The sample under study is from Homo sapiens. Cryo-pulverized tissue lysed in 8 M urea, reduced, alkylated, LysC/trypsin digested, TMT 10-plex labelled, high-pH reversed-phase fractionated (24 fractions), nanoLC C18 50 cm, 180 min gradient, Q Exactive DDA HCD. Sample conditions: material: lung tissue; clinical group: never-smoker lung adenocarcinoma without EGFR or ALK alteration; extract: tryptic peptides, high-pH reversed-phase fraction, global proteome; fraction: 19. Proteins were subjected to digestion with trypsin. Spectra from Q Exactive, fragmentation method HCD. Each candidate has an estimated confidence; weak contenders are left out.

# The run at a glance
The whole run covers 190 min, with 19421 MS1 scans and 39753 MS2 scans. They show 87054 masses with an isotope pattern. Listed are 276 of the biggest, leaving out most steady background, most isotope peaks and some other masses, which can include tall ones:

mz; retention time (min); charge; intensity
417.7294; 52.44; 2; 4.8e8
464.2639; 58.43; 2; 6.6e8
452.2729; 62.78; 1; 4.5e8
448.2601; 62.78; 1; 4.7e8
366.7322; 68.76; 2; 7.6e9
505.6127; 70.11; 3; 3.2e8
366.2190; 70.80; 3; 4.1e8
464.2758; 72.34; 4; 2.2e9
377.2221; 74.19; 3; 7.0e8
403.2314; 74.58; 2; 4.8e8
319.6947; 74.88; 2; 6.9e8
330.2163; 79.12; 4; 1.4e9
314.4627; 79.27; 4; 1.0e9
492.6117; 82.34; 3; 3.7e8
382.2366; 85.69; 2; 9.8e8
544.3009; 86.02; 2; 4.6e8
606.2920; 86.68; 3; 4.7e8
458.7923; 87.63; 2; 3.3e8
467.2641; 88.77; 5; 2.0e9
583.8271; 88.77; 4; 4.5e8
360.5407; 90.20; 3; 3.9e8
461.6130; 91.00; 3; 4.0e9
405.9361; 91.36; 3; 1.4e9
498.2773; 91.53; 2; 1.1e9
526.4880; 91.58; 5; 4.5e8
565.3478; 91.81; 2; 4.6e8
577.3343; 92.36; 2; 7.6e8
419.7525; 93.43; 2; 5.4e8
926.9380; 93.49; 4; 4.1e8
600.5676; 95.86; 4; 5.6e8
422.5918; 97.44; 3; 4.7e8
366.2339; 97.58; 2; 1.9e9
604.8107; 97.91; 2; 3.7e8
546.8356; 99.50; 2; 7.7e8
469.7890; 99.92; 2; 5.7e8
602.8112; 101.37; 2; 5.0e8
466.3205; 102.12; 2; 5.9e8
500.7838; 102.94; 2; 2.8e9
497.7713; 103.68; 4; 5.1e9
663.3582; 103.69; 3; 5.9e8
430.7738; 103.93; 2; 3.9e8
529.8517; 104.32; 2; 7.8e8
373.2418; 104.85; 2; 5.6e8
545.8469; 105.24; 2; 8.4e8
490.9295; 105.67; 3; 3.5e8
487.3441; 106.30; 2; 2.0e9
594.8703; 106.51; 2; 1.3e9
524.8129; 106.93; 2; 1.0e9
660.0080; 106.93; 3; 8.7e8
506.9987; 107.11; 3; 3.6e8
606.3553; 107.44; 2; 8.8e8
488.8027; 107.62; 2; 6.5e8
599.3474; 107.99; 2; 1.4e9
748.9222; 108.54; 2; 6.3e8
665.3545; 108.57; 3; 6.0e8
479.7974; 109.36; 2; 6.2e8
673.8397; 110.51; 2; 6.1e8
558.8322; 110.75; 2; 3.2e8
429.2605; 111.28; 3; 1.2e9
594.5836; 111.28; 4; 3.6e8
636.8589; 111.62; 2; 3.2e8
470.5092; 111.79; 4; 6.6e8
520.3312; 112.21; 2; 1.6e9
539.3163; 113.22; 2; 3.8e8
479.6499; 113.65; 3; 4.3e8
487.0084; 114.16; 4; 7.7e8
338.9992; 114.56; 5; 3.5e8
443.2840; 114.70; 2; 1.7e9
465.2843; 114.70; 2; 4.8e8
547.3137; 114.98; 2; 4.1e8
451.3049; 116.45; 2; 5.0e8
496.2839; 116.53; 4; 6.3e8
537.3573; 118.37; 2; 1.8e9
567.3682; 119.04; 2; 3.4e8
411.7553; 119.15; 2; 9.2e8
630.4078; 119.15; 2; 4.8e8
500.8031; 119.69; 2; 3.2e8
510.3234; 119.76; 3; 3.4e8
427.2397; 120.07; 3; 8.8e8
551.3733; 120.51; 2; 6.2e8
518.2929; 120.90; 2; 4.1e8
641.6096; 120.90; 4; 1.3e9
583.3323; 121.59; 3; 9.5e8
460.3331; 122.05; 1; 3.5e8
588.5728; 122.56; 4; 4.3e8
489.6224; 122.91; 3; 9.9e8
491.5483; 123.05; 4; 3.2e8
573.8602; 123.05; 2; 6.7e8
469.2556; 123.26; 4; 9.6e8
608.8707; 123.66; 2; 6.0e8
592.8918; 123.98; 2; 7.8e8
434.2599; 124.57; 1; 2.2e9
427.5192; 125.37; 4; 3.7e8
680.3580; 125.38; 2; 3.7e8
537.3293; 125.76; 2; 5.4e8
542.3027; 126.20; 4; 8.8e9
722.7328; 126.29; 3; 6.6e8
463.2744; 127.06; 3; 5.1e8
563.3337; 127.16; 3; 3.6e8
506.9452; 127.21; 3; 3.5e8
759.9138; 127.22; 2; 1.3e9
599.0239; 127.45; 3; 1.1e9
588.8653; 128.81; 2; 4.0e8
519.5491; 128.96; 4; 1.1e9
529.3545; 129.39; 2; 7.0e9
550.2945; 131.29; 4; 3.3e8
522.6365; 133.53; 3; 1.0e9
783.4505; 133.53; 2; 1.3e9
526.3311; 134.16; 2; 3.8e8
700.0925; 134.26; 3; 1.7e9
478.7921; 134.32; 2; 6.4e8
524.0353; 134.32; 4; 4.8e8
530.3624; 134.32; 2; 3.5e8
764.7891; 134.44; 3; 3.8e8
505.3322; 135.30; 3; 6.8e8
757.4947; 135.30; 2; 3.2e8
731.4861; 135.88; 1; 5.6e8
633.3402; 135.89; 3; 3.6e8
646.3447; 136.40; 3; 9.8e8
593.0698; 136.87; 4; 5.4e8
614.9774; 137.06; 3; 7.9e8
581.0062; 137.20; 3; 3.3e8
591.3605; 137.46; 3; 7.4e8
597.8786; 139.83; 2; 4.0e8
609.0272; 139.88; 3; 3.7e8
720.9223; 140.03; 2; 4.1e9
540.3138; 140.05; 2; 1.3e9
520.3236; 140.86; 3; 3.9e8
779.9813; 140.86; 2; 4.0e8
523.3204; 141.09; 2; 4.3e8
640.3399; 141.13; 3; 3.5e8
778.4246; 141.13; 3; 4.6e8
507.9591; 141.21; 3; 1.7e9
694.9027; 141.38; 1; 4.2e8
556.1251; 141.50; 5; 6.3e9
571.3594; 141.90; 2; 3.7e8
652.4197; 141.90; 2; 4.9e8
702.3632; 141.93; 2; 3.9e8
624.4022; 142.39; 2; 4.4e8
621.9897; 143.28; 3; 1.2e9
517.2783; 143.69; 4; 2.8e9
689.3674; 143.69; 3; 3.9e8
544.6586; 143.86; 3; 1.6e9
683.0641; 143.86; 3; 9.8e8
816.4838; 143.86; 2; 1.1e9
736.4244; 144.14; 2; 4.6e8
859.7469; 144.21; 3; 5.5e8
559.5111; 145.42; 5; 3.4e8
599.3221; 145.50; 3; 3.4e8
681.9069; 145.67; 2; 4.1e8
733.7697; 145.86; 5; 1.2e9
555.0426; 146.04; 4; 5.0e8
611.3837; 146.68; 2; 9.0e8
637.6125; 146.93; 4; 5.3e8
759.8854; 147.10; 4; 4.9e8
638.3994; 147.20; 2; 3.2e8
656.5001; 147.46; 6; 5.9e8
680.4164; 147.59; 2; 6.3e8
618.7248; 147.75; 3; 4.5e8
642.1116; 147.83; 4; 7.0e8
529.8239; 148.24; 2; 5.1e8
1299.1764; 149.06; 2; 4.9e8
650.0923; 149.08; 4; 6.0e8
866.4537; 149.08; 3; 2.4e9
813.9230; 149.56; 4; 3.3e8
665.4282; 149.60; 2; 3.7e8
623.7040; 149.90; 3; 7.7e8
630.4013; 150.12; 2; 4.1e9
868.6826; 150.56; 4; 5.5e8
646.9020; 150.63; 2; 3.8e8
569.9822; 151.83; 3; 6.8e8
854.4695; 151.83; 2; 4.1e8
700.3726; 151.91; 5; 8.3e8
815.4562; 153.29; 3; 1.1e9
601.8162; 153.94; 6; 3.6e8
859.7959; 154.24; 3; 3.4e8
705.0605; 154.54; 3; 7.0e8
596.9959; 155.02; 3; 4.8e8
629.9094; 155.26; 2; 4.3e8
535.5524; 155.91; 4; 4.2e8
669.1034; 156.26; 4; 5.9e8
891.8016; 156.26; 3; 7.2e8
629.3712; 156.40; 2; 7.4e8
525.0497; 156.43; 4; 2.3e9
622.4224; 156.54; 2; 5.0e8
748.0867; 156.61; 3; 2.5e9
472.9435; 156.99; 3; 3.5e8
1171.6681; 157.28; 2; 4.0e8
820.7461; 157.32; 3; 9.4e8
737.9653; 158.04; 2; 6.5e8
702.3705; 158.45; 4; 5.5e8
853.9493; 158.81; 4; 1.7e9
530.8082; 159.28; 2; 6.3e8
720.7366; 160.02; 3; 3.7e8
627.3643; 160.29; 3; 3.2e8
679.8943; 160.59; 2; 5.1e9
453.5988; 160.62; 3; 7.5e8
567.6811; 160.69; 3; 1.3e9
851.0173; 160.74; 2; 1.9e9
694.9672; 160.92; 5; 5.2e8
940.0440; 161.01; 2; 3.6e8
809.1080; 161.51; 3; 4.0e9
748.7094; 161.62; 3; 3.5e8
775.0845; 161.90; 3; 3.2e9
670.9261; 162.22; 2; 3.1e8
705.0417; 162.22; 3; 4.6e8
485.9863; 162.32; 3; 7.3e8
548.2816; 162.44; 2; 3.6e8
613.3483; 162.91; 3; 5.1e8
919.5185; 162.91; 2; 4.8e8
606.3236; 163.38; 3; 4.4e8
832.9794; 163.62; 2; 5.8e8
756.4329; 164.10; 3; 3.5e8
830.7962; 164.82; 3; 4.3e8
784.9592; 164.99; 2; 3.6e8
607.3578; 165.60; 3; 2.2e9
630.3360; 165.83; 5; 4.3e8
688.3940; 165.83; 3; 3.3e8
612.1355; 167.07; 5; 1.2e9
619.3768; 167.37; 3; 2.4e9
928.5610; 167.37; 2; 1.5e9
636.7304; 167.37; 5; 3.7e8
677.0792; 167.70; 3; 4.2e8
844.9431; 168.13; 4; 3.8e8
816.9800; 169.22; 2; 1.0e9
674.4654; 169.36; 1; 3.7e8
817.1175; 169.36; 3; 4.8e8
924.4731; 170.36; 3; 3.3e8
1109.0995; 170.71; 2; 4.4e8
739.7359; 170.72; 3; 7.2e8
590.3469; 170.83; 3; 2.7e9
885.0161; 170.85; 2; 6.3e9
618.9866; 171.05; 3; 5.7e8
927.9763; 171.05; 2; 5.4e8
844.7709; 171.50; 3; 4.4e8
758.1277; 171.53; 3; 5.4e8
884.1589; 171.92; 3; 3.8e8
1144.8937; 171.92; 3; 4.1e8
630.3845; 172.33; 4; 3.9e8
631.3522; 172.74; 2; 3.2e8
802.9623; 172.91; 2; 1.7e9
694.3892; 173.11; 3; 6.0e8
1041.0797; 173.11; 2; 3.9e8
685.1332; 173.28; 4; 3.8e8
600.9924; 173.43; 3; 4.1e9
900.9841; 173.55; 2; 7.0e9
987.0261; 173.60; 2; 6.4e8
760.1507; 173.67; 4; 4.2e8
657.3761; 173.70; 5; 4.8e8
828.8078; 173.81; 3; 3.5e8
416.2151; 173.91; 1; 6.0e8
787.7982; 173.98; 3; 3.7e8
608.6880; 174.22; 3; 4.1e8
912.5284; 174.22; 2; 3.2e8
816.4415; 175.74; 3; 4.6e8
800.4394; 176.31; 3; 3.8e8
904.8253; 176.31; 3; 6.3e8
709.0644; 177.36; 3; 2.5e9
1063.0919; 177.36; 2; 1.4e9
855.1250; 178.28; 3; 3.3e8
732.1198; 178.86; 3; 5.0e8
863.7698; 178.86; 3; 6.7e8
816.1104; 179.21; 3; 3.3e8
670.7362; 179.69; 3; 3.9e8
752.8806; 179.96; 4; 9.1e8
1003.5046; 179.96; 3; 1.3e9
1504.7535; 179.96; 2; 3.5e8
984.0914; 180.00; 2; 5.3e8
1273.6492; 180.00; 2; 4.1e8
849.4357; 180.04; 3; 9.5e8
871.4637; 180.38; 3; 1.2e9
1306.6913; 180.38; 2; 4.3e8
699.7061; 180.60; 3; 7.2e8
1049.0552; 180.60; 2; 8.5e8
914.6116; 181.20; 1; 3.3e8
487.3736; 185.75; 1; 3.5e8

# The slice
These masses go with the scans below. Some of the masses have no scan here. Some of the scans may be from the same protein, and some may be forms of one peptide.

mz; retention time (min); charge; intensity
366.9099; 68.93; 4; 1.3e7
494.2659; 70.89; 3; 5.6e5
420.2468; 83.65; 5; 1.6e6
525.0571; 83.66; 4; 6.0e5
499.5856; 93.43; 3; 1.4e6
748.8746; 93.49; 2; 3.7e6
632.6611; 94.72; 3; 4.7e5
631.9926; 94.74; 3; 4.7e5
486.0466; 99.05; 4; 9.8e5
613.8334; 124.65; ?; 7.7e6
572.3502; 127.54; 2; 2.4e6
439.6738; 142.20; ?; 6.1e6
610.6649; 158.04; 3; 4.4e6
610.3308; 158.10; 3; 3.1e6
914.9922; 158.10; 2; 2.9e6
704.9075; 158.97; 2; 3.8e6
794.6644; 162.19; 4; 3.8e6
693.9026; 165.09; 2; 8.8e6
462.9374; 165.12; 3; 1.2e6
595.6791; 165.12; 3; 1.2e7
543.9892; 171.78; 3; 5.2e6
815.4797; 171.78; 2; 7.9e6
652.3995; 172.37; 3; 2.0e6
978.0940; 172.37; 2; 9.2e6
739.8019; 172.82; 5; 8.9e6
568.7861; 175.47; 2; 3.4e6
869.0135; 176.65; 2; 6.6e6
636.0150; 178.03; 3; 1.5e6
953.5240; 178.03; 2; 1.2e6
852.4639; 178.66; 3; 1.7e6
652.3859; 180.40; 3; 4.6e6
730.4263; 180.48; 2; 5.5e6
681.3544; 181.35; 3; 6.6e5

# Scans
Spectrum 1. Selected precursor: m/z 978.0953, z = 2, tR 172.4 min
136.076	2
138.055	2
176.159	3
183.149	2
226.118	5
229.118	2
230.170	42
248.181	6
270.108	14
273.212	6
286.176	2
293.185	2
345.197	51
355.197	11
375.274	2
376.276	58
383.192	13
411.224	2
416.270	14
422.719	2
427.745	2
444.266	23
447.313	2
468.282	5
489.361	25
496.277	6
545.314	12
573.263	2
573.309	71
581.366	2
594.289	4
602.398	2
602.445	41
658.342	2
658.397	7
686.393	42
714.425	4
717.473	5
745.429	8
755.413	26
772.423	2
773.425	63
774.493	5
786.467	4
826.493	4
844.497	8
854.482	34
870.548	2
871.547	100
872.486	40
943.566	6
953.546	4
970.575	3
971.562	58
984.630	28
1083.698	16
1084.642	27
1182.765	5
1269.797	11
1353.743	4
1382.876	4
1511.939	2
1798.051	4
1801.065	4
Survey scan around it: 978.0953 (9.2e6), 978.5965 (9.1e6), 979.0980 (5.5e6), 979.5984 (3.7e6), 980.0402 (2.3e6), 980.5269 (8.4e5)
Sequence: (+229.16)-DVELSVVLPGDIIK(+229.16)
Estimated probability: 99%
Source protein: Isoform 2 of Cordon-bleu protein-like 1 (COBLL1, Q53SF7-2) (or a close relative)
Annotation: int(VE) = 229.118, whole tag = 230.170, int(PGD) = 270.108, int(SVV) = 286.176, b1+ = 345.197, y1+ = 376.276, int(LPGD) = 383.192, a2+ = 416.270, b2+ = 444.266, y2+ = 489.361, int(PGDII) = 496.277, a3+ = 545.314, b3+ = 573.309, y3+ = 602.445, a4+ = 658.397, b4+ = 686.393, y4+ = 717.473, a5+ = 745.429, b5-H2O+ = 755.413, b5+ = 773.425, y5+ = 774.493, a6+ = 844.497, b6-H2O+ = 854.482, y6+ = 871.547, b6+ = 872.486, a7+ = 943.566, b7-H2O+ = 953.546, b7+ = 971.562, y7+ = 984.630, y8+ = 1083.698, b8+ = 1084.642, y9+ = 1182.765, y10+ = 1269.797, b11+ = 1353.743, y11+ = 1382.876, y12+ = 1511.939

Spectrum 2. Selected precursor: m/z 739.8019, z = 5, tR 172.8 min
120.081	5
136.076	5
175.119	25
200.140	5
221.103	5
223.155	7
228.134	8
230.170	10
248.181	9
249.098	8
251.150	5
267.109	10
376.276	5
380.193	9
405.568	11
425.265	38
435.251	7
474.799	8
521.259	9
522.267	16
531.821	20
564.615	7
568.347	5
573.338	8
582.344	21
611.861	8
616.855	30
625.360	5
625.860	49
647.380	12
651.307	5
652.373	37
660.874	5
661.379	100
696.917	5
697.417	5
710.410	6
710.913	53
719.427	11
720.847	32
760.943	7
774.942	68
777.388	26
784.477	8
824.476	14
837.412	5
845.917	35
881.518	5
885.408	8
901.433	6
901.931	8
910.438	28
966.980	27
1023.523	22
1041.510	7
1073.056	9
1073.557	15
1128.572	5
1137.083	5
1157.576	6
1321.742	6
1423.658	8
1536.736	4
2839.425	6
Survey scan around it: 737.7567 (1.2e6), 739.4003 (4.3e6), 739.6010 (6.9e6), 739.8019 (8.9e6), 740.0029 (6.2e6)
Sequence: (+229.16)-K(+229.16)FDVNTSAVQVLIEHIGNLDRAYEFAER picked at isotope +2
Estimated probability: 99%
Source protein: Clathrin heavy chain 1 (CLTC, Q00610)
Annotation: immonium F = 120.081, immonium Y = 136.076, y1+ = 175.119, int(VQ-CO) = 200.140, int(HI-CO) = 223.155, int(VQ) = 228.134, whole tag = 230.170, int(EH-H2O) = 249.098, int(HI) = 251.150, int(EH) = 267.109, int(IEH) = 380.193, b3++ = 425.265, b4++ = 474.799, y8++ = 521.259, y4+ = 522.267, b5++ = 531.821, b6-H2O++ = 573.338, b6++ = 582.344, b7-H2O++ = 616.855, b7++ = 625.860, y5+ = 651.307, b8-H2O++ = 652.373, b8++ = 661.379, b9++ = 710.913, y12++ = 720.847, b10++ = 774.942, y13++ = 777.388, b11++ = 824.476, y14-NH3++ = 837.412, y14++ = 845.917, y7+ = 885.408, y15-H2O++ = 901.433, y15-NH3++ = 901.931, y15++ = 910.438, y16++ = 966.980, y17++ = 1023.523, y8+ = 1041.510, y18++ = 1073.056, y18++ isotope = 1073.557, y19-NH3++ = 1128.572, y19++ = 1137.083, b8+ = 1321.742, y12-NH3+ = 1423.658, y13-NH3+ = 1536.736

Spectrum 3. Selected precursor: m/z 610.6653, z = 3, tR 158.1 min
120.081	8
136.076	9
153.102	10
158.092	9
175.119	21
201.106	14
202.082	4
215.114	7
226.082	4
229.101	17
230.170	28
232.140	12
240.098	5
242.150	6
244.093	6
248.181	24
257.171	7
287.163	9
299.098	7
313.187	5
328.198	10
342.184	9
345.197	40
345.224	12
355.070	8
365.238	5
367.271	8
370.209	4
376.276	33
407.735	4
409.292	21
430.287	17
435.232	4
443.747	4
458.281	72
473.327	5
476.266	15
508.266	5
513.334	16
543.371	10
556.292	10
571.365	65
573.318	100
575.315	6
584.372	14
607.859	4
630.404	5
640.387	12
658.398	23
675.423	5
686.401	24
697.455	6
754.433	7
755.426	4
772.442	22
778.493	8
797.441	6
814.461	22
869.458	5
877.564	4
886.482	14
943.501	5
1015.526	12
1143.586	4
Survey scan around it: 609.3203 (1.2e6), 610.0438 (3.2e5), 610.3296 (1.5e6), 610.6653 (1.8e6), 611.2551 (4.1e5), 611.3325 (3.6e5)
Sequence: (+229.16)-DLISNNEQLPMLGR picked at isotope +1
Estimated probability: 99%
Source protein: HLA class II histocompatibility antigen gamma chain (CD74, P04233)
Annotation: y1-NH3+ = 158.092, y1+ = 175.119, int(PM-CO) = 201.106, int(SN) = 202.082, y2-NH3+ = 215.114, int(NE-H2O) = 226.082, int(PM) = 229.101, whole tag = 230.170, y2+ = 232.140, int(QL) = 242.150, int(NE) = 244.093, y5++ = 287.163, y3-NH3+ = 328.198, int(LPM) = 342.184, b1+ = 345.197, y3+ = 345.224, y7++ = 407.735, a2+ = 430.287, b2+ = 458.281, y4+ = 476.266, a3+ = 543.371, y5-NH3+ = 556.292, b3+ = 571.365, y5+ = 573.318, a4+ = 630.404, b4-H2O+ = 640.387, b4+ = 658.398, y6+ = 686.401, b5-H2O+ = 754.433, b5+ = 772.442, y7-NH3+ = 797.441, y7+ = 814.461, b6-NH3+ = 869.458, b6+ = 886.482, y8+ = 943.501, b7+ = 1015.526, b8+ = 1143.586

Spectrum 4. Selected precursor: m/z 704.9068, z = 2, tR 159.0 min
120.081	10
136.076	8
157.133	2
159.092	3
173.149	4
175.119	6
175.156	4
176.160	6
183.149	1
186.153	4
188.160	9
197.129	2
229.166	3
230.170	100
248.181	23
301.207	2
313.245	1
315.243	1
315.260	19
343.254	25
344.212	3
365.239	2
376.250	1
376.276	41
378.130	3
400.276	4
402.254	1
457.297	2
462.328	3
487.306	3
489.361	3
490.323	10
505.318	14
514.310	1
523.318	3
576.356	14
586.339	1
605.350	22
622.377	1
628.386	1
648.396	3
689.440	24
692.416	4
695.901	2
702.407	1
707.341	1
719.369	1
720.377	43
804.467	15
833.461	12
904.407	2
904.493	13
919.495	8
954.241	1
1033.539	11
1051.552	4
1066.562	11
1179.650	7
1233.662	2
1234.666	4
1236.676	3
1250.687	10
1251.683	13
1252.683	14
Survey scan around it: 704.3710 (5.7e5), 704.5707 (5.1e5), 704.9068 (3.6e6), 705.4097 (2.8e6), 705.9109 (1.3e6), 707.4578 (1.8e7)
Sequence: (+229.16)-LFDDLAEK(+229.16)
Estimated probability: 99%
Source protein: Proteasome activator complex subunit 4 (PSME4, Q14997)
Annotation: immonium F = 120.081, whole tag = 230.170, a1+ = 315.260, b1+ = 343.254, y1+ = 376.276, int(FDD) = 378.130, a2+ = 462.328, y2-H2O+ = 487.306, b2+ = 490.323, y2+ = 505.318, y3+ = 576.356, b3+ = 605.350, y4+ = 689.440, p-H2O++ = 695.901, b4+ = 720.377, y5+ = 804.467, b5+ = 833.461, b6+ = 904.493, y6+ = 919.495, b7+ = 1033.539, y7+ = 1066.562

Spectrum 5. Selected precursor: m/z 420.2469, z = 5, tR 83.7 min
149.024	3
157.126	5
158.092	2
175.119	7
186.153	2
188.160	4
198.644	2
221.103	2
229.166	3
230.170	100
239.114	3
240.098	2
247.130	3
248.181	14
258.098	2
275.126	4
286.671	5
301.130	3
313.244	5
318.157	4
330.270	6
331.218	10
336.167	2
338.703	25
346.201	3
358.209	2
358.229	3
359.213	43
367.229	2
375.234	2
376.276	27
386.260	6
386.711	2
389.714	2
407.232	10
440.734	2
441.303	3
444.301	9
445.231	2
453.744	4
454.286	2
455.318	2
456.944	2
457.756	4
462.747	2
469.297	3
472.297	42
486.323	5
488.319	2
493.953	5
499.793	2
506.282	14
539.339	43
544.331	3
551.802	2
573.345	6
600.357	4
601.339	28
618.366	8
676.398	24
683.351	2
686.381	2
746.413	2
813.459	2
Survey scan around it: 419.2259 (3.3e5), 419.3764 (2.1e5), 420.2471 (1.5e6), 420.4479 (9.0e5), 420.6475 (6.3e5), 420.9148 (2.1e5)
Sequence: (+229.16)-ELEQK(+229.16)PTHHYK(+229.16)
Estimated probability: 99%
Source protein: WD repeat-containing protein 81 (WDR81, Q562E7)
Annotation: int(TH-H2O) = 221.103, whole tag = 230.170, int(TH) = 239.114, int(HH-CO) = 247.130, int(HH) = 275.126, int(HY) = 301.130, int(PTH-H2O) = 318.157, a1+ = 331.218, int(PTH) = 336.167, y3++ = 338.703, b1+ = 359.213, y1+ = 376.276, y4++ = 407.232, a2+ = 444.301, b2-H2O+ = 454.286, int(K(+229.16)P) = 455.318, y7+++ = 456.944, y5++ = 457.756, b2+ = 472.297, int(QK(+229.16)) = 486.323, y6++ = 506.282, y2+ = 539.339, a3+ = 573.345, b3+ = 601.339, y3+ = 676.398, y4+ = 813.459

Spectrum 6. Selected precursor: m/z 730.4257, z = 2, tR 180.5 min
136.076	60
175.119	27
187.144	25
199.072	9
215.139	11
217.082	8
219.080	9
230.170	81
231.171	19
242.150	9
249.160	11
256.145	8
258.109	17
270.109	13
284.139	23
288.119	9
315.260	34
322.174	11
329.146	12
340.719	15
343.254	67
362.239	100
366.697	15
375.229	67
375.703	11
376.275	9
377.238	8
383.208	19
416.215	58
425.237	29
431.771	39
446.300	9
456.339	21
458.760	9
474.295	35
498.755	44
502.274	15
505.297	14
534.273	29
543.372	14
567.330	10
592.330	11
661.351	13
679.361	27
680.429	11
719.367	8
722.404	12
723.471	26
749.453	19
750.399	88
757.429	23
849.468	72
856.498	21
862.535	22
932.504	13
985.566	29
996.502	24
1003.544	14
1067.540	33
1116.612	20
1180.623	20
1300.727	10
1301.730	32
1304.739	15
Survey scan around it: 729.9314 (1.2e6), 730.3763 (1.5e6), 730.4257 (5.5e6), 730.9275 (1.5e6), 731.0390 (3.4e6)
Sequence: (+229.16)-LMPWVLAMIR picked at isotope +1
Estimated probability: 90%
Source protein: Glutathione S-transferase theta-1 (GSTT1, P30711)
Annotation: y1+ = 175.119, whole tag = 230.170, a1+ = 315.260, b1+ = 343.254, a2+ = 446.300, b2+ = 474.295, b4+ = 757.429, b5+ = 856.498, y8+ = 985.566, y9+ = 1116.612

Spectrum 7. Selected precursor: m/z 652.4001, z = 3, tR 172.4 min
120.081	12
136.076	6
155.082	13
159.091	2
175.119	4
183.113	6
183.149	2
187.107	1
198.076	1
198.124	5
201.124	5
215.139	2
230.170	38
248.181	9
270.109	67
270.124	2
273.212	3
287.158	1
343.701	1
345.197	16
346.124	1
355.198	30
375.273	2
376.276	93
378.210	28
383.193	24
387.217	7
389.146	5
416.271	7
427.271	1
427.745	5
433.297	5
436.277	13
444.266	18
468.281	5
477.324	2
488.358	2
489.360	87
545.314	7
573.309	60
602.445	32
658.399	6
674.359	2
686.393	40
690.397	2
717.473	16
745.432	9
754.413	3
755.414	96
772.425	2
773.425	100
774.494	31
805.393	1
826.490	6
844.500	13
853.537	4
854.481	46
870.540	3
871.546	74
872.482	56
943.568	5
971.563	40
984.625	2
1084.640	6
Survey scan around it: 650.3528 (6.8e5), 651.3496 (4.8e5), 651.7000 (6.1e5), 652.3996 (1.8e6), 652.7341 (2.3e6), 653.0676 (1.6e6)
The same neutral mass as scan 1, at another charge and at about the same time. The peaks in common include that scan's b8+, y1+, y2+, y3+, y4+, y5+, y6+ and y7+.
Sequence: (+229.16)-DVELSVVLPGDIIK(+229.16)
Estimated probability: 99%
Source protein: Isoform 2 of Cordon-bleu protein-like 1 (COBLL1, Q53SF7-2) (or a close relative)
Annotation: int(PG) = 155.082, int(LS-H2O) = 183.113, int(SV) = 187.107, int(LS) = 201.124, whole tag = 230.170, int(PGD) = 270.109, b1+ = 345.197, y1+ = 376.276, int(LPGD) = 383.193, a2+ = 416.271, y6-H2O++ = 427.271, y6++ = 436.277, b2+ = 444.266, y2+ = 489.360, a3+ = 545.314, b3+ = 573.309, y3+ = 602.445, a4+ = 658.399, b4+ = 686.393, y4+ = 717.473, a5+ = 745.432, b5-H2O+ = 755.414, b5+ = 773.425, y5+ = 774.494, y6-H2O+ = 853.537, b6-H2O+ = 854.481, y6+ = 871.546, a7+ = 943.568, b7+ = 971.563, y7+ = 984.625, b8+ = 1084.640

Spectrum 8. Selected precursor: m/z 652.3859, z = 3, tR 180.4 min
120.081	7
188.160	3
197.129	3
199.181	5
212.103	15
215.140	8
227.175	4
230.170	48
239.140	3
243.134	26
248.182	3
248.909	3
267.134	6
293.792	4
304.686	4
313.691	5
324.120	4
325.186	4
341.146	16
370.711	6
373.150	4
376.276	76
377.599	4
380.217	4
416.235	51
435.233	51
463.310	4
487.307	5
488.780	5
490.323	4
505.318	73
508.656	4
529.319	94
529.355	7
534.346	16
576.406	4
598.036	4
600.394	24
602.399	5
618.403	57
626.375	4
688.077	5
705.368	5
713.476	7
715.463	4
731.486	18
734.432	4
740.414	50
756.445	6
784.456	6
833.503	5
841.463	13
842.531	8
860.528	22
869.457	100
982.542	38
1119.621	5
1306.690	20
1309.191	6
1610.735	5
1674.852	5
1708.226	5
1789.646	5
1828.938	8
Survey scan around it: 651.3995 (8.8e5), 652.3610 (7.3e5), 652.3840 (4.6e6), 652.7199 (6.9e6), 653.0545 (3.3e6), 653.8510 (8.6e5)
Sequence: (+229.16)-ADLPNELIELLEK(+229.16)
Estimated probability: 99%
Source protein: Clathrin heavy chain 1 (CLTC, Q00610) (or a close relative)
Annotation: int(LI-CO) = 199.181, int(PN) = 212.103, int(EL-CO) = 215.140, int(LI) = 227.175, whole tag = 230.170, int(EL) = 243.134, int(LPN) = 325.186, int(PNE) = 341.146, y1+ = 376.276, b2+ = 416.235, y6++ = 487.307, y2+ = 505.318, b3+ = 529.319, y3-H2O+ = 600.394, y3+ = 618.403, b4+ = 626.375, y4-H2O+ = 713.476, y4+ = 731.486, b5+ = 740.414, a6+ = 841.463, y5+ = 860.528, b6+ = 869.457, b7+ = 982.542

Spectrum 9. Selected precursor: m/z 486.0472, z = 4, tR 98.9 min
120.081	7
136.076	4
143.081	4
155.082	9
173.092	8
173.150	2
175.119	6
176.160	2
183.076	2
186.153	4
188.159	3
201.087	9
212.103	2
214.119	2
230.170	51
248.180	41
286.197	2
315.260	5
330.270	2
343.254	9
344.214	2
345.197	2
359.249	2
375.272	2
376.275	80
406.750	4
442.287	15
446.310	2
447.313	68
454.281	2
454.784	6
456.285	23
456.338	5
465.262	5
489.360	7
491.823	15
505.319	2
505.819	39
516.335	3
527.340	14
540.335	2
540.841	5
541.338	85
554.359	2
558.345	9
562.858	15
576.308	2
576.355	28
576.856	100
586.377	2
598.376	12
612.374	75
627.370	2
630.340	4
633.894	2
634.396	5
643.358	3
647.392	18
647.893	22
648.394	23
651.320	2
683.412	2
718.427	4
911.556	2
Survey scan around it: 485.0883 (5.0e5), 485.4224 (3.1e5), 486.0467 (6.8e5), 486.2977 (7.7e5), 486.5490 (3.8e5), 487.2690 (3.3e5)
Sequence: GRK(+229.16)PGSVVAAAAAEAK(+229.16)
Estimated probability: 99%
Source protein: Methyl-CpG-binding protein 2 (MECP2, P51608)
Annotation: int(AA) = 143.081, int(PG) = 155.082, int(AE-CO) = 173.092, int(AE-H2O) = 183.076, int(AE) = 201.087, int(AAA) = 214.119, whole tag = 230.170, b3++ = 286.197, y1-NH3+ = 359.249, y1+ = 376.275, b6++ = 406.750, y2+ = 447.313, b7++ = 456.285, b8++ = 505.819, b9++ = 541.338, b3-NH3+ = 554.359, y3-H2O+ = 558.345, y3+ = 576.355, b10++ = 576.856, b11++ = 612.374, y4+ = 647.392, b12++ = 647.893, b12++ isotope = 648.394, b13++ = 683.412, y5+ = 718.427, b7+ = 911.556

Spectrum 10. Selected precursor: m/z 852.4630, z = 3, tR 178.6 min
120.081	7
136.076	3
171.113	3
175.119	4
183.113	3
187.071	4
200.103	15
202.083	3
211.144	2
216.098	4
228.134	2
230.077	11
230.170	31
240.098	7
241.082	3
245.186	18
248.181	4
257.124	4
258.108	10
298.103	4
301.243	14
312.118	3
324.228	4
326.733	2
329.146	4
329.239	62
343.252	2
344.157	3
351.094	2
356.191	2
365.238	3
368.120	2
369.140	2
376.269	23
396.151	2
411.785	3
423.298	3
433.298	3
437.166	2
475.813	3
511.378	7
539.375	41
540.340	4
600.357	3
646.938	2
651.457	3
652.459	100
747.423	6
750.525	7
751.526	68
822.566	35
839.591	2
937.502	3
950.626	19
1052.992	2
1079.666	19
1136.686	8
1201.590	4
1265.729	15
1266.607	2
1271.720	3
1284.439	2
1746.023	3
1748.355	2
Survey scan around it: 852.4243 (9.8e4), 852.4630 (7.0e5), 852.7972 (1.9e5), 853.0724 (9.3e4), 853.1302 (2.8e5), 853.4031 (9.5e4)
Sequence: (+229.16)-VPILVAQEGESSQQLNDSSVII
Estimated probability: 90%
Source protein: Prostaglandin E synthase 2 (PTGES2, Q9H7Z7)
Annotation: int(VA) = 171.113, int(EG) = 187.071, int(AQ) = 200.103, int(ND-CO) = 202.083, int(PI) = 211.144, int(SQ) = 216.098, int(LN) = 228.134, int(ND) = 230.077, whole tag = 230.170, int(QE-H2O) = 240.098, y2+ = 245.186, int(QQ) = 257.124, int(QE) = 258.108, a1+ = 301.243, int(PIL) = 324.228, int(AQE) = 329.146, b1+ = 329.239, int(SQQ) = 344.157, int(QLN) = 356.191, int(PILV) = 423.298, a3+ = 511.378, b3+ = 539.375, b4+ = 652.459, b5+ = 751.526, b6+ = 822.566, b7+ = 950.626, b8+ = 1079.666, b9+ = 1136.686, b10+ = 1265.729

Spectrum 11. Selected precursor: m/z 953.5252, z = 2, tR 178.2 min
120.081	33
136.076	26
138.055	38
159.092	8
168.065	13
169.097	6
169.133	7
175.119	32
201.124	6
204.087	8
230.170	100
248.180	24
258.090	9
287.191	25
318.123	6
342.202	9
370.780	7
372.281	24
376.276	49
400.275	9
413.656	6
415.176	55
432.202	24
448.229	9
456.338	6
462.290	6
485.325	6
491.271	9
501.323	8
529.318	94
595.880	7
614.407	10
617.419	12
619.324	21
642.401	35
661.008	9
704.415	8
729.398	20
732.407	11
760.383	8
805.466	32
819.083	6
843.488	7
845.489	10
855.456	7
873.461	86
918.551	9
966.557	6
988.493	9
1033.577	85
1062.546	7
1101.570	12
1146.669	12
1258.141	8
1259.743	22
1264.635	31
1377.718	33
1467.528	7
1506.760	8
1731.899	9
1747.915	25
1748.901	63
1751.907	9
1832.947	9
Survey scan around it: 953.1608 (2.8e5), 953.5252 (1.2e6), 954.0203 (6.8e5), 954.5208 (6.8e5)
Sequence: (+229.16)-GLELYLDLLSQPC(+57.02)R
Estimated probability: 90%
Source protein: Glutathione S-transferase theta-1 (GSTT1, P30711)
Annotation: immonium Y = 136.076, y1+ = 175.119, int(LS) = 201.124, whole tag = 230.170, int(PC(+57.02)) = 258.090, b1+ = 287.191, y2-NH3+ = 318.123, int(LDL) = 342.202, a2+ = 372.281, b2+ = 400.275, y3-NH3+ = 415.176, y3+ = 432.202, a3+ = 501.323, b3+ = 529.318, a4+ = 614.407, b4+ = 642.401, y6+ = 760.383, b5+ = 805.466, y7-H2O+ = 855.456, y7+ = 873.461, b6+ = 918.551, y8+ = 988.493, b7+ = 1033.577, y9+ = 1101.570, b8+ = 1146.669, b9+ = 1259.743, y10+ = 1264.635, y11+ = 1377.718, y12+ = 1506.760

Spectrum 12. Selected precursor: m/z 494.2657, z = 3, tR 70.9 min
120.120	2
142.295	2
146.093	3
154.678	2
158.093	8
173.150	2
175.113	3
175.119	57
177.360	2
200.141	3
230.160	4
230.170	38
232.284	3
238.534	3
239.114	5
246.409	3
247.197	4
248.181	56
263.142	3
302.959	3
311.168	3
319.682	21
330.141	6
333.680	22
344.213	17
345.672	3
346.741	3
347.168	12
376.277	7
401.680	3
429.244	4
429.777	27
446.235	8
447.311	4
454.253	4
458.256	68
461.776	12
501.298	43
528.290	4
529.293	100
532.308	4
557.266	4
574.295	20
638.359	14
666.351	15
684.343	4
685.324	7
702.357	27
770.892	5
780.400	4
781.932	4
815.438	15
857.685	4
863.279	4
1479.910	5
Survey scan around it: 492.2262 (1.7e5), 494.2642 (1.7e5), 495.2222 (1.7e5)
Sequence: (+229.16)-NNAHIQQVGDR
Estimated probability: 99%
Source protein: Clathrin heavy chain 1 (CLTC, Q00610) (or a close relative)
Annotation: y1-NH3+ = 158.093, y1+ = 175.119, whole tag = 230.170, y3-NH3+ = 330.141, b4++ = 333.680, b1+ = 344.213, y3+ = 347.168, y4+ = 446.235, b6++ = 454.253, b2+ = 458.256, a3+ = 501.298, b3+ = 529.293, y5-NH3+ = 557.266, y5+ = 574.295, a4+ = 638.359, b4+ = 666.351, y6-H2O+ = 684.343, y6-NH3+ = 685.324, y6+ = 702.357, y7+ = 815.438

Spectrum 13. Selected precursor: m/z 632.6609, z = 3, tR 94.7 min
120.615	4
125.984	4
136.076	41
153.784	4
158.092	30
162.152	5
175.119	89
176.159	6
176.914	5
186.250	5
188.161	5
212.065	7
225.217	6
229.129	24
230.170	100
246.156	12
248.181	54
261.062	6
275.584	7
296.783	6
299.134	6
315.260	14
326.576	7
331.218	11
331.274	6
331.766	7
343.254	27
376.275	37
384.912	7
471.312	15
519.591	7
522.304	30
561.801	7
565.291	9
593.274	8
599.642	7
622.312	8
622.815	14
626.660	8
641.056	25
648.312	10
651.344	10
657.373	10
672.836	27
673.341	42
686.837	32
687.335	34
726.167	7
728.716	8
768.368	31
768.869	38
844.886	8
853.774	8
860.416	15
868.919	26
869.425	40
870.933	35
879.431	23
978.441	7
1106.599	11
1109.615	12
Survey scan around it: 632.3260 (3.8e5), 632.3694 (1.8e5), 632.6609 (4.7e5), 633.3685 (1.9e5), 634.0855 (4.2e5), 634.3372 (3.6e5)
Sequence: (+229.16)-IQEGSRDNNEYIAR picked at isotope +2
Estimated probability: 99%
Source protein: RING finger protein 145 (RNF145, Q96MT1)
Annotation: immonium Y = 136.076, y1-NH3+ = 158.092, y1+ = 175.119, y2-NH3+ = 229.129, whole tag = 230.170, y2+ = 246.156, a1+ = 315.260, b1+ = 343.254, b2+ = 471.312, y4+ = 522.304, b8++ = 565.291, b9++ = 622.312, b9++ isotope = 622.815, y5+ = 651.344, b4+ = 657.373, b10++ = 686.837, b10++ isotope = 687.335, b11++ = 768.368, b11++ isotope = 768.869, y7+ = 879.431

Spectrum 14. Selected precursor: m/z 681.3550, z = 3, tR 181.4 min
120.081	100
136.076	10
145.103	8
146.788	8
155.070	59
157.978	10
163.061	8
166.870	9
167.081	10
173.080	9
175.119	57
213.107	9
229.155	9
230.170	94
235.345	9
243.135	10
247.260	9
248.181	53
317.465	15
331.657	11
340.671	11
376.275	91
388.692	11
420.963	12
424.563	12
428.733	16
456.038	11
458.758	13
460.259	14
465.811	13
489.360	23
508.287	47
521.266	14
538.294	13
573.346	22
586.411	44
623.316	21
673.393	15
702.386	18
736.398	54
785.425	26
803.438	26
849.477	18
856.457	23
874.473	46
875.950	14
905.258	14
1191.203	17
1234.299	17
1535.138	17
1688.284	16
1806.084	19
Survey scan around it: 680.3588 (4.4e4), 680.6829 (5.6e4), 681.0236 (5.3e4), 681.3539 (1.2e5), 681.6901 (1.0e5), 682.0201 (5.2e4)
Sequence: (+229.16)-TELETAMGMIIDVFSR
Estimated probability: 99%
Source protein: Protein S100-P (S100P, P25815)
Annotation: immonium F = 120.081, y1+ = 175.119, whole tag = 230.170, b2+ = 460.259, y4+ = 508.287, b3+ = 573.346, y5+ = 623.316, b4+ = 702.386, y6+ = 736.398, b5-H2O+ = 785.425, b5+ = 803.438, y7+ = 849.477, b6-H2O+ = 856.457, b6+ = 874.473

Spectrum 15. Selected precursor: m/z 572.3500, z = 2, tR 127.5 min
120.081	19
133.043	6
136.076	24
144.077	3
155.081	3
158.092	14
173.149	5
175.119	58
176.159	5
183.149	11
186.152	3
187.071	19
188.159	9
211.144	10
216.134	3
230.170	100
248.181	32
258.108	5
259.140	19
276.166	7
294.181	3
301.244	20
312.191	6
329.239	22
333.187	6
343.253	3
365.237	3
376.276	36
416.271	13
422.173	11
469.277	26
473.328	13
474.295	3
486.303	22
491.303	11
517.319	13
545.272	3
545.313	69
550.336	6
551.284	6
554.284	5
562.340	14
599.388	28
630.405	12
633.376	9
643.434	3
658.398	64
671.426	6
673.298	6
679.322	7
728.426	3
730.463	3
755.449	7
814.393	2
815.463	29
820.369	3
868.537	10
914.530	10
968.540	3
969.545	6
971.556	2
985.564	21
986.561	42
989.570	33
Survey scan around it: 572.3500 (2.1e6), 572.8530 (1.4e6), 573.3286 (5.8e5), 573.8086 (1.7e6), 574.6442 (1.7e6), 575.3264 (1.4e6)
Sequence: (+229.16)-VSEIPLTR
Estimated probability: 99%
Source protein: Bromodomain adjacent to zinc finger domain protein 2A (BAZ2A, Q9UIF9)
Annotation: y1-NH3+ = 158.092, y1+ = 175.119, int(IP-CO) = 183.149, int(IP) = 211.144, whole tag = 230.170, y2-NH3+ = 259.140, y2+ = 276.166, int(PLT-H2O) = 294.181, a1+ = 301.244, int(PLT) = 312.191, b1+ = 329.239, b2+ = 416.271, y4-NH3+ = 469.277, y4+ = 486.303, a3+ = 517.319, b3+ = 545.313, y5+ = 599.388, a4+ = 630.405, b4+ = 658.398, y6+ = 728.426, b5+ = 755.449, y7+ = 815.463, b6+ = 868.537

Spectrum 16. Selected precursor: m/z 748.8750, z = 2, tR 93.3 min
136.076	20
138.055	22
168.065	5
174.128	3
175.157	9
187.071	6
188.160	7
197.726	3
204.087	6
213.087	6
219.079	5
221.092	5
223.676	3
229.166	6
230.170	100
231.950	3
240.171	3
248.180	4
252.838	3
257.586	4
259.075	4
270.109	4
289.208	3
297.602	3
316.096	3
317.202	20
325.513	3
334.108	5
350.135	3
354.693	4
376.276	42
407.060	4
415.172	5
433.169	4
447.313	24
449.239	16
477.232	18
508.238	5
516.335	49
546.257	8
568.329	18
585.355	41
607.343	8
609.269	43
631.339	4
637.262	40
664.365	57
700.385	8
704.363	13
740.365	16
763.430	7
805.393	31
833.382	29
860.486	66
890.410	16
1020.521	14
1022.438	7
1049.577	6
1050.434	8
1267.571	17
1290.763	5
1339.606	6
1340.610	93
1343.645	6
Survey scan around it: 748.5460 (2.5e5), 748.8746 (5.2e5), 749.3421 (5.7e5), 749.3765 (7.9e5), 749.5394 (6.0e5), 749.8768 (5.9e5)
Sequence: (+229.16)-SC(+57.02)C(+57.02)PVGC(+57.02)AK(+229.16)
Estimated probability: 99%
Source protein: Metallothionein-1E (MT1E, P04732) (or a close relative)
Annotation: whole tag = 230.170, a1+ = 289.208, b1+ = 317.202, y1+ = 376.276, y2+ = 447.313, a2+ = 449.239, b2+ = 477.232, y3+ = 607.343, a3+ = 609.269, b3+ = 637.262, y4+ = 664.365, p-NH3++ = 740.365, y5+ = 763.430, a5+ = 805.393, b5+ = 833.382, y6+ = 860.486, b6+ = 890.410, y7+ = 1020.521, a7+ = 1022.438, b7+ = 1050.434

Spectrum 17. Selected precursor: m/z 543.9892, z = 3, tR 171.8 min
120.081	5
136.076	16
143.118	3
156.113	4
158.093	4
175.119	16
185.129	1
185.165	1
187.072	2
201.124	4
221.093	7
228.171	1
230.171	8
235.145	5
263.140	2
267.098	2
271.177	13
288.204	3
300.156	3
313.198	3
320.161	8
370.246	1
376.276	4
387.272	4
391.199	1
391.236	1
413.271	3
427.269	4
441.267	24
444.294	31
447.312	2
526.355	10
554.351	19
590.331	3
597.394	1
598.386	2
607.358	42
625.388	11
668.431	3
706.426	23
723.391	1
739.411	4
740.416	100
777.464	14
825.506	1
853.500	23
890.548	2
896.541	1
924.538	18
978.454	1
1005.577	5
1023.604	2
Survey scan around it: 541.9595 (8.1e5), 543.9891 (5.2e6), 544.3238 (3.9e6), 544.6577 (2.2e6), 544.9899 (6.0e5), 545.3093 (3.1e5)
Sequence: (+229.16)-PNLADLAVYGVLR
Estimated probability: 99%
Source protein: Prostaglandin E synthase 2 (PTGES2, Q9H7Z7)
Annotation: immonium Y = 136.076, y1-NH3+ = 158.093, y1+ = 175.119, int(LA) = 185.129, int(AD) = 187.072, int(YG) = 221.093, whole tag = 230.171, int(VY-CO) = 235.145, int(VY) = 263.140, y2-NH3+ = 271.177, y2+ = 288.204, int(LAD) = 300.156, int(VYG) = 320.161, y3-NH3+ = 370.246, y3+ = 387.272, int(AVYG) = 391.199, a2+ = 413.271, y4-NH3+ = 427.269, b2+ = 441.267, y4+ = 444.294, a3+ = 526.355, b3+ = 554.351, y5-NH3+ = 590.331, a4+ = 597.394, y5+ = 607.358, b4+ = 625.388, y6+ = 706.426, b5-NH3+ = 723.391, b5+ = 740.416, y7+ = 777.464, a6+ = 825.506, b6+ = 853.500, y8+ = 890.548, a7+ = 896.541, b7+ = 924.538, y9+ = 1005.577, b8+ = 1023.604

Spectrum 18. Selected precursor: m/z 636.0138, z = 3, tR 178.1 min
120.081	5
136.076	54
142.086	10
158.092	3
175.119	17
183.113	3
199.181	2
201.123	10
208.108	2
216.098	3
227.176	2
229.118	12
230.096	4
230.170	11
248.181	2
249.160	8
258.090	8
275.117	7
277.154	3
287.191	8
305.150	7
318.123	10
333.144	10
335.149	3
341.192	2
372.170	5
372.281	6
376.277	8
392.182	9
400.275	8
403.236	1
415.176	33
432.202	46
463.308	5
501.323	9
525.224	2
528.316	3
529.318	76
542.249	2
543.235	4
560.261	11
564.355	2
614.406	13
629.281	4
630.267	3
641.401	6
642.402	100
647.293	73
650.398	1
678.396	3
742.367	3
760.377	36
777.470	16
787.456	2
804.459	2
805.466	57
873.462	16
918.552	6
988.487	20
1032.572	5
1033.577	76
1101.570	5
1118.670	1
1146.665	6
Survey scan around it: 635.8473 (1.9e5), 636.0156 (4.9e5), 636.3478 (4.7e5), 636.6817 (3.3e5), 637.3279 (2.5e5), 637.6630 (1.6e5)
The same neutral mass as scan 11, at another charge and at about the same time. The peaks in common include scan 11's b7+, b8+, y1+, y3+, y6+, y7+, y8+ and y9+.
Sequence: (+229.16)-GLELYLDLLSQPC(+57.02)R
Estimated probability: 99%
Source protein: Glutathione S-transferase theta-1 (GSTT1, P30711)
Annotation: immonium Y = 136.076, y1-NH3+ = 158.092, y1+ = 175.119, int(LS-H2O) = 183.113, int(LL-CO) = 199.181, int(LS) = 201.123, int(SQ) = 216.098, int(LL) = 227.176, int(LD) = 229.118, int(PC(+57.02)-CO) = 230.096, whole tag = 230.170, int(LY-CO) = 249.160, int(PC(+57.02)) = 258.090, int(LY) = 277.154, b1+ = 287.191, y2-NH3+ = 318.123, y2+ = 335.149, a2+ = 372.281, int(YLD) = 392.182, b2+ = 400.275, y3-NH3+ = 415.176, y3+ = 432.202, a3+ = 501.323, b3+ = 529.318, y4-H2O+ = 542.249, y4-NH3+ = 543.235, y4+ = 560.261, a4+ = 614.406, y5-H2O+ = 629.281, y5-NH3+ = 630.267, b4+ = 642.402, y5+ = 647.293, y6-H2O+ = 742.367, y6+ = 760.377, a5+ = 777.470, b5-H2O+ = 787.456, b5+ = 805.466, y7+ = 873.462, b6+ = 918.552, y8+ = 988.487, b7+ = 1033.577, y9+ = 1101.570, a8+ = 1118.670, b8+ = 1146.665

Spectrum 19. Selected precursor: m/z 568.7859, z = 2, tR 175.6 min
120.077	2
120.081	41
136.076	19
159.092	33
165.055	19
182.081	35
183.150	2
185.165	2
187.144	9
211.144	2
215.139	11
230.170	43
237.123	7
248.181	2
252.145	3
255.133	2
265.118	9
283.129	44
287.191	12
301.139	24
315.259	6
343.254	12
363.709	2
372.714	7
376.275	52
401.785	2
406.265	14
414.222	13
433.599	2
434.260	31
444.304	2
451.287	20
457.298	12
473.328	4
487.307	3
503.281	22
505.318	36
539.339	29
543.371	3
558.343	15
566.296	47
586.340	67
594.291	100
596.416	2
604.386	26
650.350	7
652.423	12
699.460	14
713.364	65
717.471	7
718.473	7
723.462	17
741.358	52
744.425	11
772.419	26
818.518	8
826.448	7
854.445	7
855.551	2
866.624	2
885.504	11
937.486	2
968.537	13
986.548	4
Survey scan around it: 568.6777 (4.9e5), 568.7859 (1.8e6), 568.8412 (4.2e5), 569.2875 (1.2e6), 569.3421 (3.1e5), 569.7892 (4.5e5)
Sequence: (+229.16)-GFC(+57.02)FITY
Estimated probability: 99%
Source protein: Heterogeneous nuclear ribonucleoprotein D-like (HNRNPDL, O14979)
Annotation: immonium F = 120.081, immonium Y = 136.076, y1+ = 182.081, whole tag = 230.170, y2-H2O+ = 265.118, y2+ = 283.129, b1+ = 287.191, a2+ = 406.265, b2+ = 434.260, a3+ = 566.296, b3+ = 594.291, a4+ = 713.364, b4+ = 741.358, a5+ = 826.448, b5+ = 854.445, b6-H2O+ = 937.486

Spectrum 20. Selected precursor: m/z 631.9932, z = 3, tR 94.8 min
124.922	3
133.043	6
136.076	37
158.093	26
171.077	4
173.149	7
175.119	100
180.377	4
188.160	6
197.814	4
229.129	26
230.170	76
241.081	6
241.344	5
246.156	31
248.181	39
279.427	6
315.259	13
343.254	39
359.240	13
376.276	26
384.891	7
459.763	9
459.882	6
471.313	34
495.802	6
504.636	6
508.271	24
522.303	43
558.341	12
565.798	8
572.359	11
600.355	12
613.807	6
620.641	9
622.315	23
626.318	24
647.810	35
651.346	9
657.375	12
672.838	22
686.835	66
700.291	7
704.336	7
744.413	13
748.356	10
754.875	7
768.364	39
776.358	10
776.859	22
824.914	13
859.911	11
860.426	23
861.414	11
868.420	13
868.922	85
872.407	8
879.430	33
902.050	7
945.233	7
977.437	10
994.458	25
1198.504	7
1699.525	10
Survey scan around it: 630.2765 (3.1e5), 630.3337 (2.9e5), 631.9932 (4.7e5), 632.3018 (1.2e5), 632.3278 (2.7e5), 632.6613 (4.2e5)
Sequence: (+229.16)-IQEGSRDNNEYIAR
Estimated probability: 99%
Source protein: RING finger protein 145 (RNF145, Q96MT1)
Annotation: immonium Y = 136.076, y1-NH3+ = 158.093, y1+ = 175.119, y2-NH3+ = 229.129, whole tag = 230.170, y2+ = 246.156, a1+ = 315.259, b1+ = 343.254, y3+ = 359.240, b2+ = 471.313, b7++ = 508.271, y4+ = 522.303, a3+ = 572.359, b3+ = 600.355, b9-NH3++ = 613.807, b9++ = 622.315, p-NH3+++ = 626.318, y11++ = 647.810, y5+ = 651.346, b4+ = 657.375, b10++ = 686.835, b5+ = 744.413, y6-NH3+ = 748.356, b11++ = 768.364, y13++ = 776.358, b12++ = 824.914, b13++ = 860.426, y7-H2O+ = 861.414, y7+ = 879.430, y8-NH3+ = 977.437, y8+ = 994.458

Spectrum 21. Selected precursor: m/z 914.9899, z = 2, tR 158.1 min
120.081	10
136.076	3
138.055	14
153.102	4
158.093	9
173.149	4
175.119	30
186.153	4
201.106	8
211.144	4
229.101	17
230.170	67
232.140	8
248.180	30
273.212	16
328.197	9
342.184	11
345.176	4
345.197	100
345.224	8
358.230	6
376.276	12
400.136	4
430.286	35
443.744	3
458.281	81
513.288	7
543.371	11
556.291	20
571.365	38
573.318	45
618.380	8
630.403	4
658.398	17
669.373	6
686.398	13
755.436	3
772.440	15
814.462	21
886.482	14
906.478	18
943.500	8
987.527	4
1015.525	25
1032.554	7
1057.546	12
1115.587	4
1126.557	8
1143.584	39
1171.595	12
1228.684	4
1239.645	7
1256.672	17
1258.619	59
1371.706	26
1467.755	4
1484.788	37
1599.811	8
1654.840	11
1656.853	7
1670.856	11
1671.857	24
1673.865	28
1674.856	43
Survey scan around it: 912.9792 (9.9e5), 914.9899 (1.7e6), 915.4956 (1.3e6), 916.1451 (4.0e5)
Sequence: (+229.16)-DLISNNEQLPMLGR
Estimated probability: 99%
Source protein: HLA class II histocompatibility antigen gamma chain (CD74, P04233)
Annotation: y1-NH3+ = 158.093, y1+ = 175.119, int(PM-CO) = 201.106, int(LP) = 211.144, int(PM) = 229.101, whole tag = 230.170, y2+ = 232.140, y3-NH3+ = 328.197, int(LPM) = 342.184, b1+ = 345.197, y3+ = 345.224, a2+ = 430.286, b2+ = 458.281, a3+ = 543.371, y5-NH3+ = 556.291, b3+ = 571.365, y5+ = 573.318, a4+ = 630.403, b4+ = 658.398, y6-NH3+ = 669.373, y6+ = 686.398, b5+ = 772.440, y7+ = 814.462, b6+ = 886.482, p-NH3++ = 906.478, y8+ = 943.500, a7+ = 987.527, b7+ = 1015.525, y9+ = 1057.546, a8+ = 1115.587, b8-NH3+ = 1126.557, b8+ = 1143.584, y10+ = 1171.595, b9-NH3+ = 1239.645, b9+ = 1256.672, y11+ = 1258.619, y12+ = 1371.706

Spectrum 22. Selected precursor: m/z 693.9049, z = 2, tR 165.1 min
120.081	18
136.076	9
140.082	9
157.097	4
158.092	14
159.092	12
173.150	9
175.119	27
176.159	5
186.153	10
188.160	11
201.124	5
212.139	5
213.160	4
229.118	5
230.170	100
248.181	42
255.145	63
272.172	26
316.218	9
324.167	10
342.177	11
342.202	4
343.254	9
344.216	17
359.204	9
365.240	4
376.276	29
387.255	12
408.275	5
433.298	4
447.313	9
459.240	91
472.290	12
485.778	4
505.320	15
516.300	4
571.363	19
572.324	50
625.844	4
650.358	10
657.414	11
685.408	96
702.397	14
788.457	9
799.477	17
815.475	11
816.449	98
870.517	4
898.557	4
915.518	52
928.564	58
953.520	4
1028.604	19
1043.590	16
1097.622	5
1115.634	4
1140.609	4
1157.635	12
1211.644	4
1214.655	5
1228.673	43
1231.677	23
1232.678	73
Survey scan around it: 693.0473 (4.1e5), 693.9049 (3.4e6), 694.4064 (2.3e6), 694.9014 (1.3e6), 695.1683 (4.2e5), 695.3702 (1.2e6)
Sequence: (+229.16)-NDLLMVLSPR
Estimated probability: 99%
Source protein: Clathrin heavy chain 1 (CLTC, Q00610)
Annotation: y1-NH3+ = 158.092, y1+ = 175.119, int(LS) = 201.124, int(VL) = 213.160, int(DL) = 229.118, whole tag = 230.170, y2-NH3+ = 255.145, y2+ = 272.172, a1+ = 316.218, y3-NH3+ = 342.177, int(DLL) = 342.202, b1+ = 344.216, y3+ = 359.204, b2+ = 459.240, y4+ = 472.290, b3+ = 572.324, a4+ = 657.414, b4+ = 685.408, y6+ = 702.397, a5+ = 788.457, y7+ = 815.475, b5+ = 816.449, b6+ = 915.518, y8+ = 928.564, b7+ = 1028.604, y9+ = 1043.590, b8-H2O+ = 1097.622, b8+ = 1115.634

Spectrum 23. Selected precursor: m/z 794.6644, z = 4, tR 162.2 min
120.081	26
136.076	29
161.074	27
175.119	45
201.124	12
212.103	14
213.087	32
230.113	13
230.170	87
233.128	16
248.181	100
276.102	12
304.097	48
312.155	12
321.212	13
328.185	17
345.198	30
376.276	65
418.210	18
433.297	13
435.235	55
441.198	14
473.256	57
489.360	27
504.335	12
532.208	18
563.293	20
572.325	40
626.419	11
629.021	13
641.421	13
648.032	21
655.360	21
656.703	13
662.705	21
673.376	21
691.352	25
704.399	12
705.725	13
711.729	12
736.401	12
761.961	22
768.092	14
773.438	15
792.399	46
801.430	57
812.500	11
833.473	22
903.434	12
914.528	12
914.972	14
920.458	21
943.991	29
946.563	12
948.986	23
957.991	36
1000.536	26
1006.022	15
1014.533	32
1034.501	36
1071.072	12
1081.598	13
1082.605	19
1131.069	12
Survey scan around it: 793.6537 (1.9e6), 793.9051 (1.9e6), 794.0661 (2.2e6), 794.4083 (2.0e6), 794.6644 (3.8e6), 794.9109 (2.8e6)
Sequence: (+229.16)-DQVTQLSQELDRANSLLNQTQQPYR picked at isotope +1
Estimated probability: 99%
Source protein: Progesterone-induced-blocking factor 1 (PIBF1, Q8WXW3)
Annotation: immonium Y = 136.076, y1+ = 175.119, int(VT) = 201.124, int(TQ-H2O) = 212.103, int(TQ) = 230.113, whole tag = 230.170, b1+ = 345.198, y3-NH3+ = 418.210, y3+ = 435.235, b2+ = 473.256, y4+ = 563.293, b3+ = 572.325, b4-H2O+ = 655.360, b4+ = 673.376, y5+ = 691.352, a5+ = 773.438, y6+ = 792.399, b5+ = 801.430, y7-NH3+ = 903.434, y7+ = 920.458, b15-H2O++ = 948.986, b15++ = 957.991, b16-NH3++ = 1006.022, b16++ = 1014.533, y8+ = 1034.501, b17++ = 1071.072, y19++ = 1131.069

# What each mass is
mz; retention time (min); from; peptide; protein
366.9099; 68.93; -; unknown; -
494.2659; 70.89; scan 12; (+229.16)-NNAHIQQVGDR; CLTC (or a close relative)
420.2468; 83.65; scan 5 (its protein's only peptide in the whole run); (+229.16)-ELEQK(+229.16)PTHHYK(+229.16); WDR81 (rests on one peptide)
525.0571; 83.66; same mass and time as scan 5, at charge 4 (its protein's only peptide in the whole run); (+229.16)-ELEQK(+229.16)PTHHYK(+229.16); WDR81 (rests on one peptide)
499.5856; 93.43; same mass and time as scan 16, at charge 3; (+229.16)-SC(+57.02)C(+57.02)PVGC(+57.02)AK(+229.16); MT1E (or a close relative)
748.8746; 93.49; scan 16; (+229.16)-SC(+57.02)C(+57.02)PVGC(+57.02)AK(+229.16); MT1E (or a close relative)
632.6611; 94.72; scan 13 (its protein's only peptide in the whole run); (+229.16)-IQEGSRDNNEYIAR picked at isotope +2; RNF145 (rests on one peptide)
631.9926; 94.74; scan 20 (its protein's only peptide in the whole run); (+229.16)-IQEGSRDNNEYIAR; RNF145 (rests on one peptide)
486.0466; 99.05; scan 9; GRK(+229.16)PGSVVAAAAAEAK(+229.16); MECP2
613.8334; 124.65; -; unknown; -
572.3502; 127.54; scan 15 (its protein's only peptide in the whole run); (+229.16)-VSEIPLTR; BAZ2A (rests on one peptide)
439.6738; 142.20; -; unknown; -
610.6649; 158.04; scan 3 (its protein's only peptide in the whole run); (+229.16)-DLISNNEQLPMLGR picked at isotope +1; CD74 (rests on one peptide)
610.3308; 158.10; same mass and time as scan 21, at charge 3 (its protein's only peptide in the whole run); (+229.16)-DLISNNEQLPMLGR; CD74 (rests on one peptide)
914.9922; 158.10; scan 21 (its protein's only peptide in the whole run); (+229.16)-DLISNNEQLPMLGR; CD74 (rests on one peptide)
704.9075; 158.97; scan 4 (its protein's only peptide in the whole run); (+229.16)-LFDDLAEK(+229.16); PSME4 (rests on one peptide)
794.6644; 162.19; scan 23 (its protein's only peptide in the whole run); (+229.16)-DQVTQLSQELDRANSLLNQTQQPYR picked at isotope +1; PIBF1 (rests on one peptide)
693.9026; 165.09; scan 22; (+229.16)-NDLLMVLSPR; CLTC
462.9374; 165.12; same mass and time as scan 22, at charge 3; (+229.16)-NDLLMVLSPR; CLTC
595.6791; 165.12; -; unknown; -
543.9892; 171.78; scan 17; (+229.16)-PNLADLAVYGVLR; PTGES2
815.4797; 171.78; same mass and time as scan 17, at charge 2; (+229.16)-PNLADLAVYGVLR; PTGES2
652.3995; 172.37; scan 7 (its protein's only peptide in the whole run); (+229.16)-DVELSVVLPGDIIK(+229.16); COBLL1 (or a close relative) (rests on one peptide)
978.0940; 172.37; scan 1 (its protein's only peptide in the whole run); (+229.16)-DVELSVVLPGDIIK(+229.16); COBLL1 (or a close relative) (rests on one peptide)
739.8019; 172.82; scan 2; (+229.16)-K(+229.16)FDVNTSAVQVLIEHIGNLDRAYEFAER picked at isotope +2; CLTC
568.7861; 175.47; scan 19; (+229.16)-GFC(+57.02)FITY; HNRNPDL
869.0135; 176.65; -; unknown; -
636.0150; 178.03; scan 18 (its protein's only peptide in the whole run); (+229.16)-GLELYLDLLSQPC(+57.02)R; GSTT1 (rests on one peptide)
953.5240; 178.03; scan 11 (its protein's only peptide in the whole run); (+229.16)-GLELYLDLLSQPC(+57.02)R; GSTT1 (rests on one peptide)
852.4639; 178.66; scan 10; (+229.16)-VPILVAQEGESSQQLNDSSVII; PTGES2
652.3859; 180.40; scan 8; (+229.16)-ADLPNELIELLEK(+229.16); CLTC (or a close relative)
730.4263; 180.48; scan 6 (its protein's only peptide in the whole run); (+229.16)-LMPWVLAMIR picked at isotope +1; GSTT1 (rests on one peptide)
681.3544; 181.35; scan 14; (+229.16)-TELETAMGMIIDVFSR; S100P

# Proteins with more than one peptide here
- Scans 2, 8, 12 and 22: 4 peptides of Clathrin heavy chain 1 (CLTC, Q00610). These scans cover residues 998-1010, 1074-1101, 1194-1204 and 1420-1429 of its 1675 residues. 2 of the peptides could also come from a close relative.
- Scans 6, 11 and 18: 2 peptides of Glutathione S-transferase theta-1 (GSTT1, P30711). These scans cover residues 2-15 and 231-240 of its 240 residues.
- Scans 10 and 17: 2 peptides of Prostaglandin E synthase 2 (PTGES2, Q9H7Z7). These scans cover residues 148-169 and 330-342 of its 377 residues.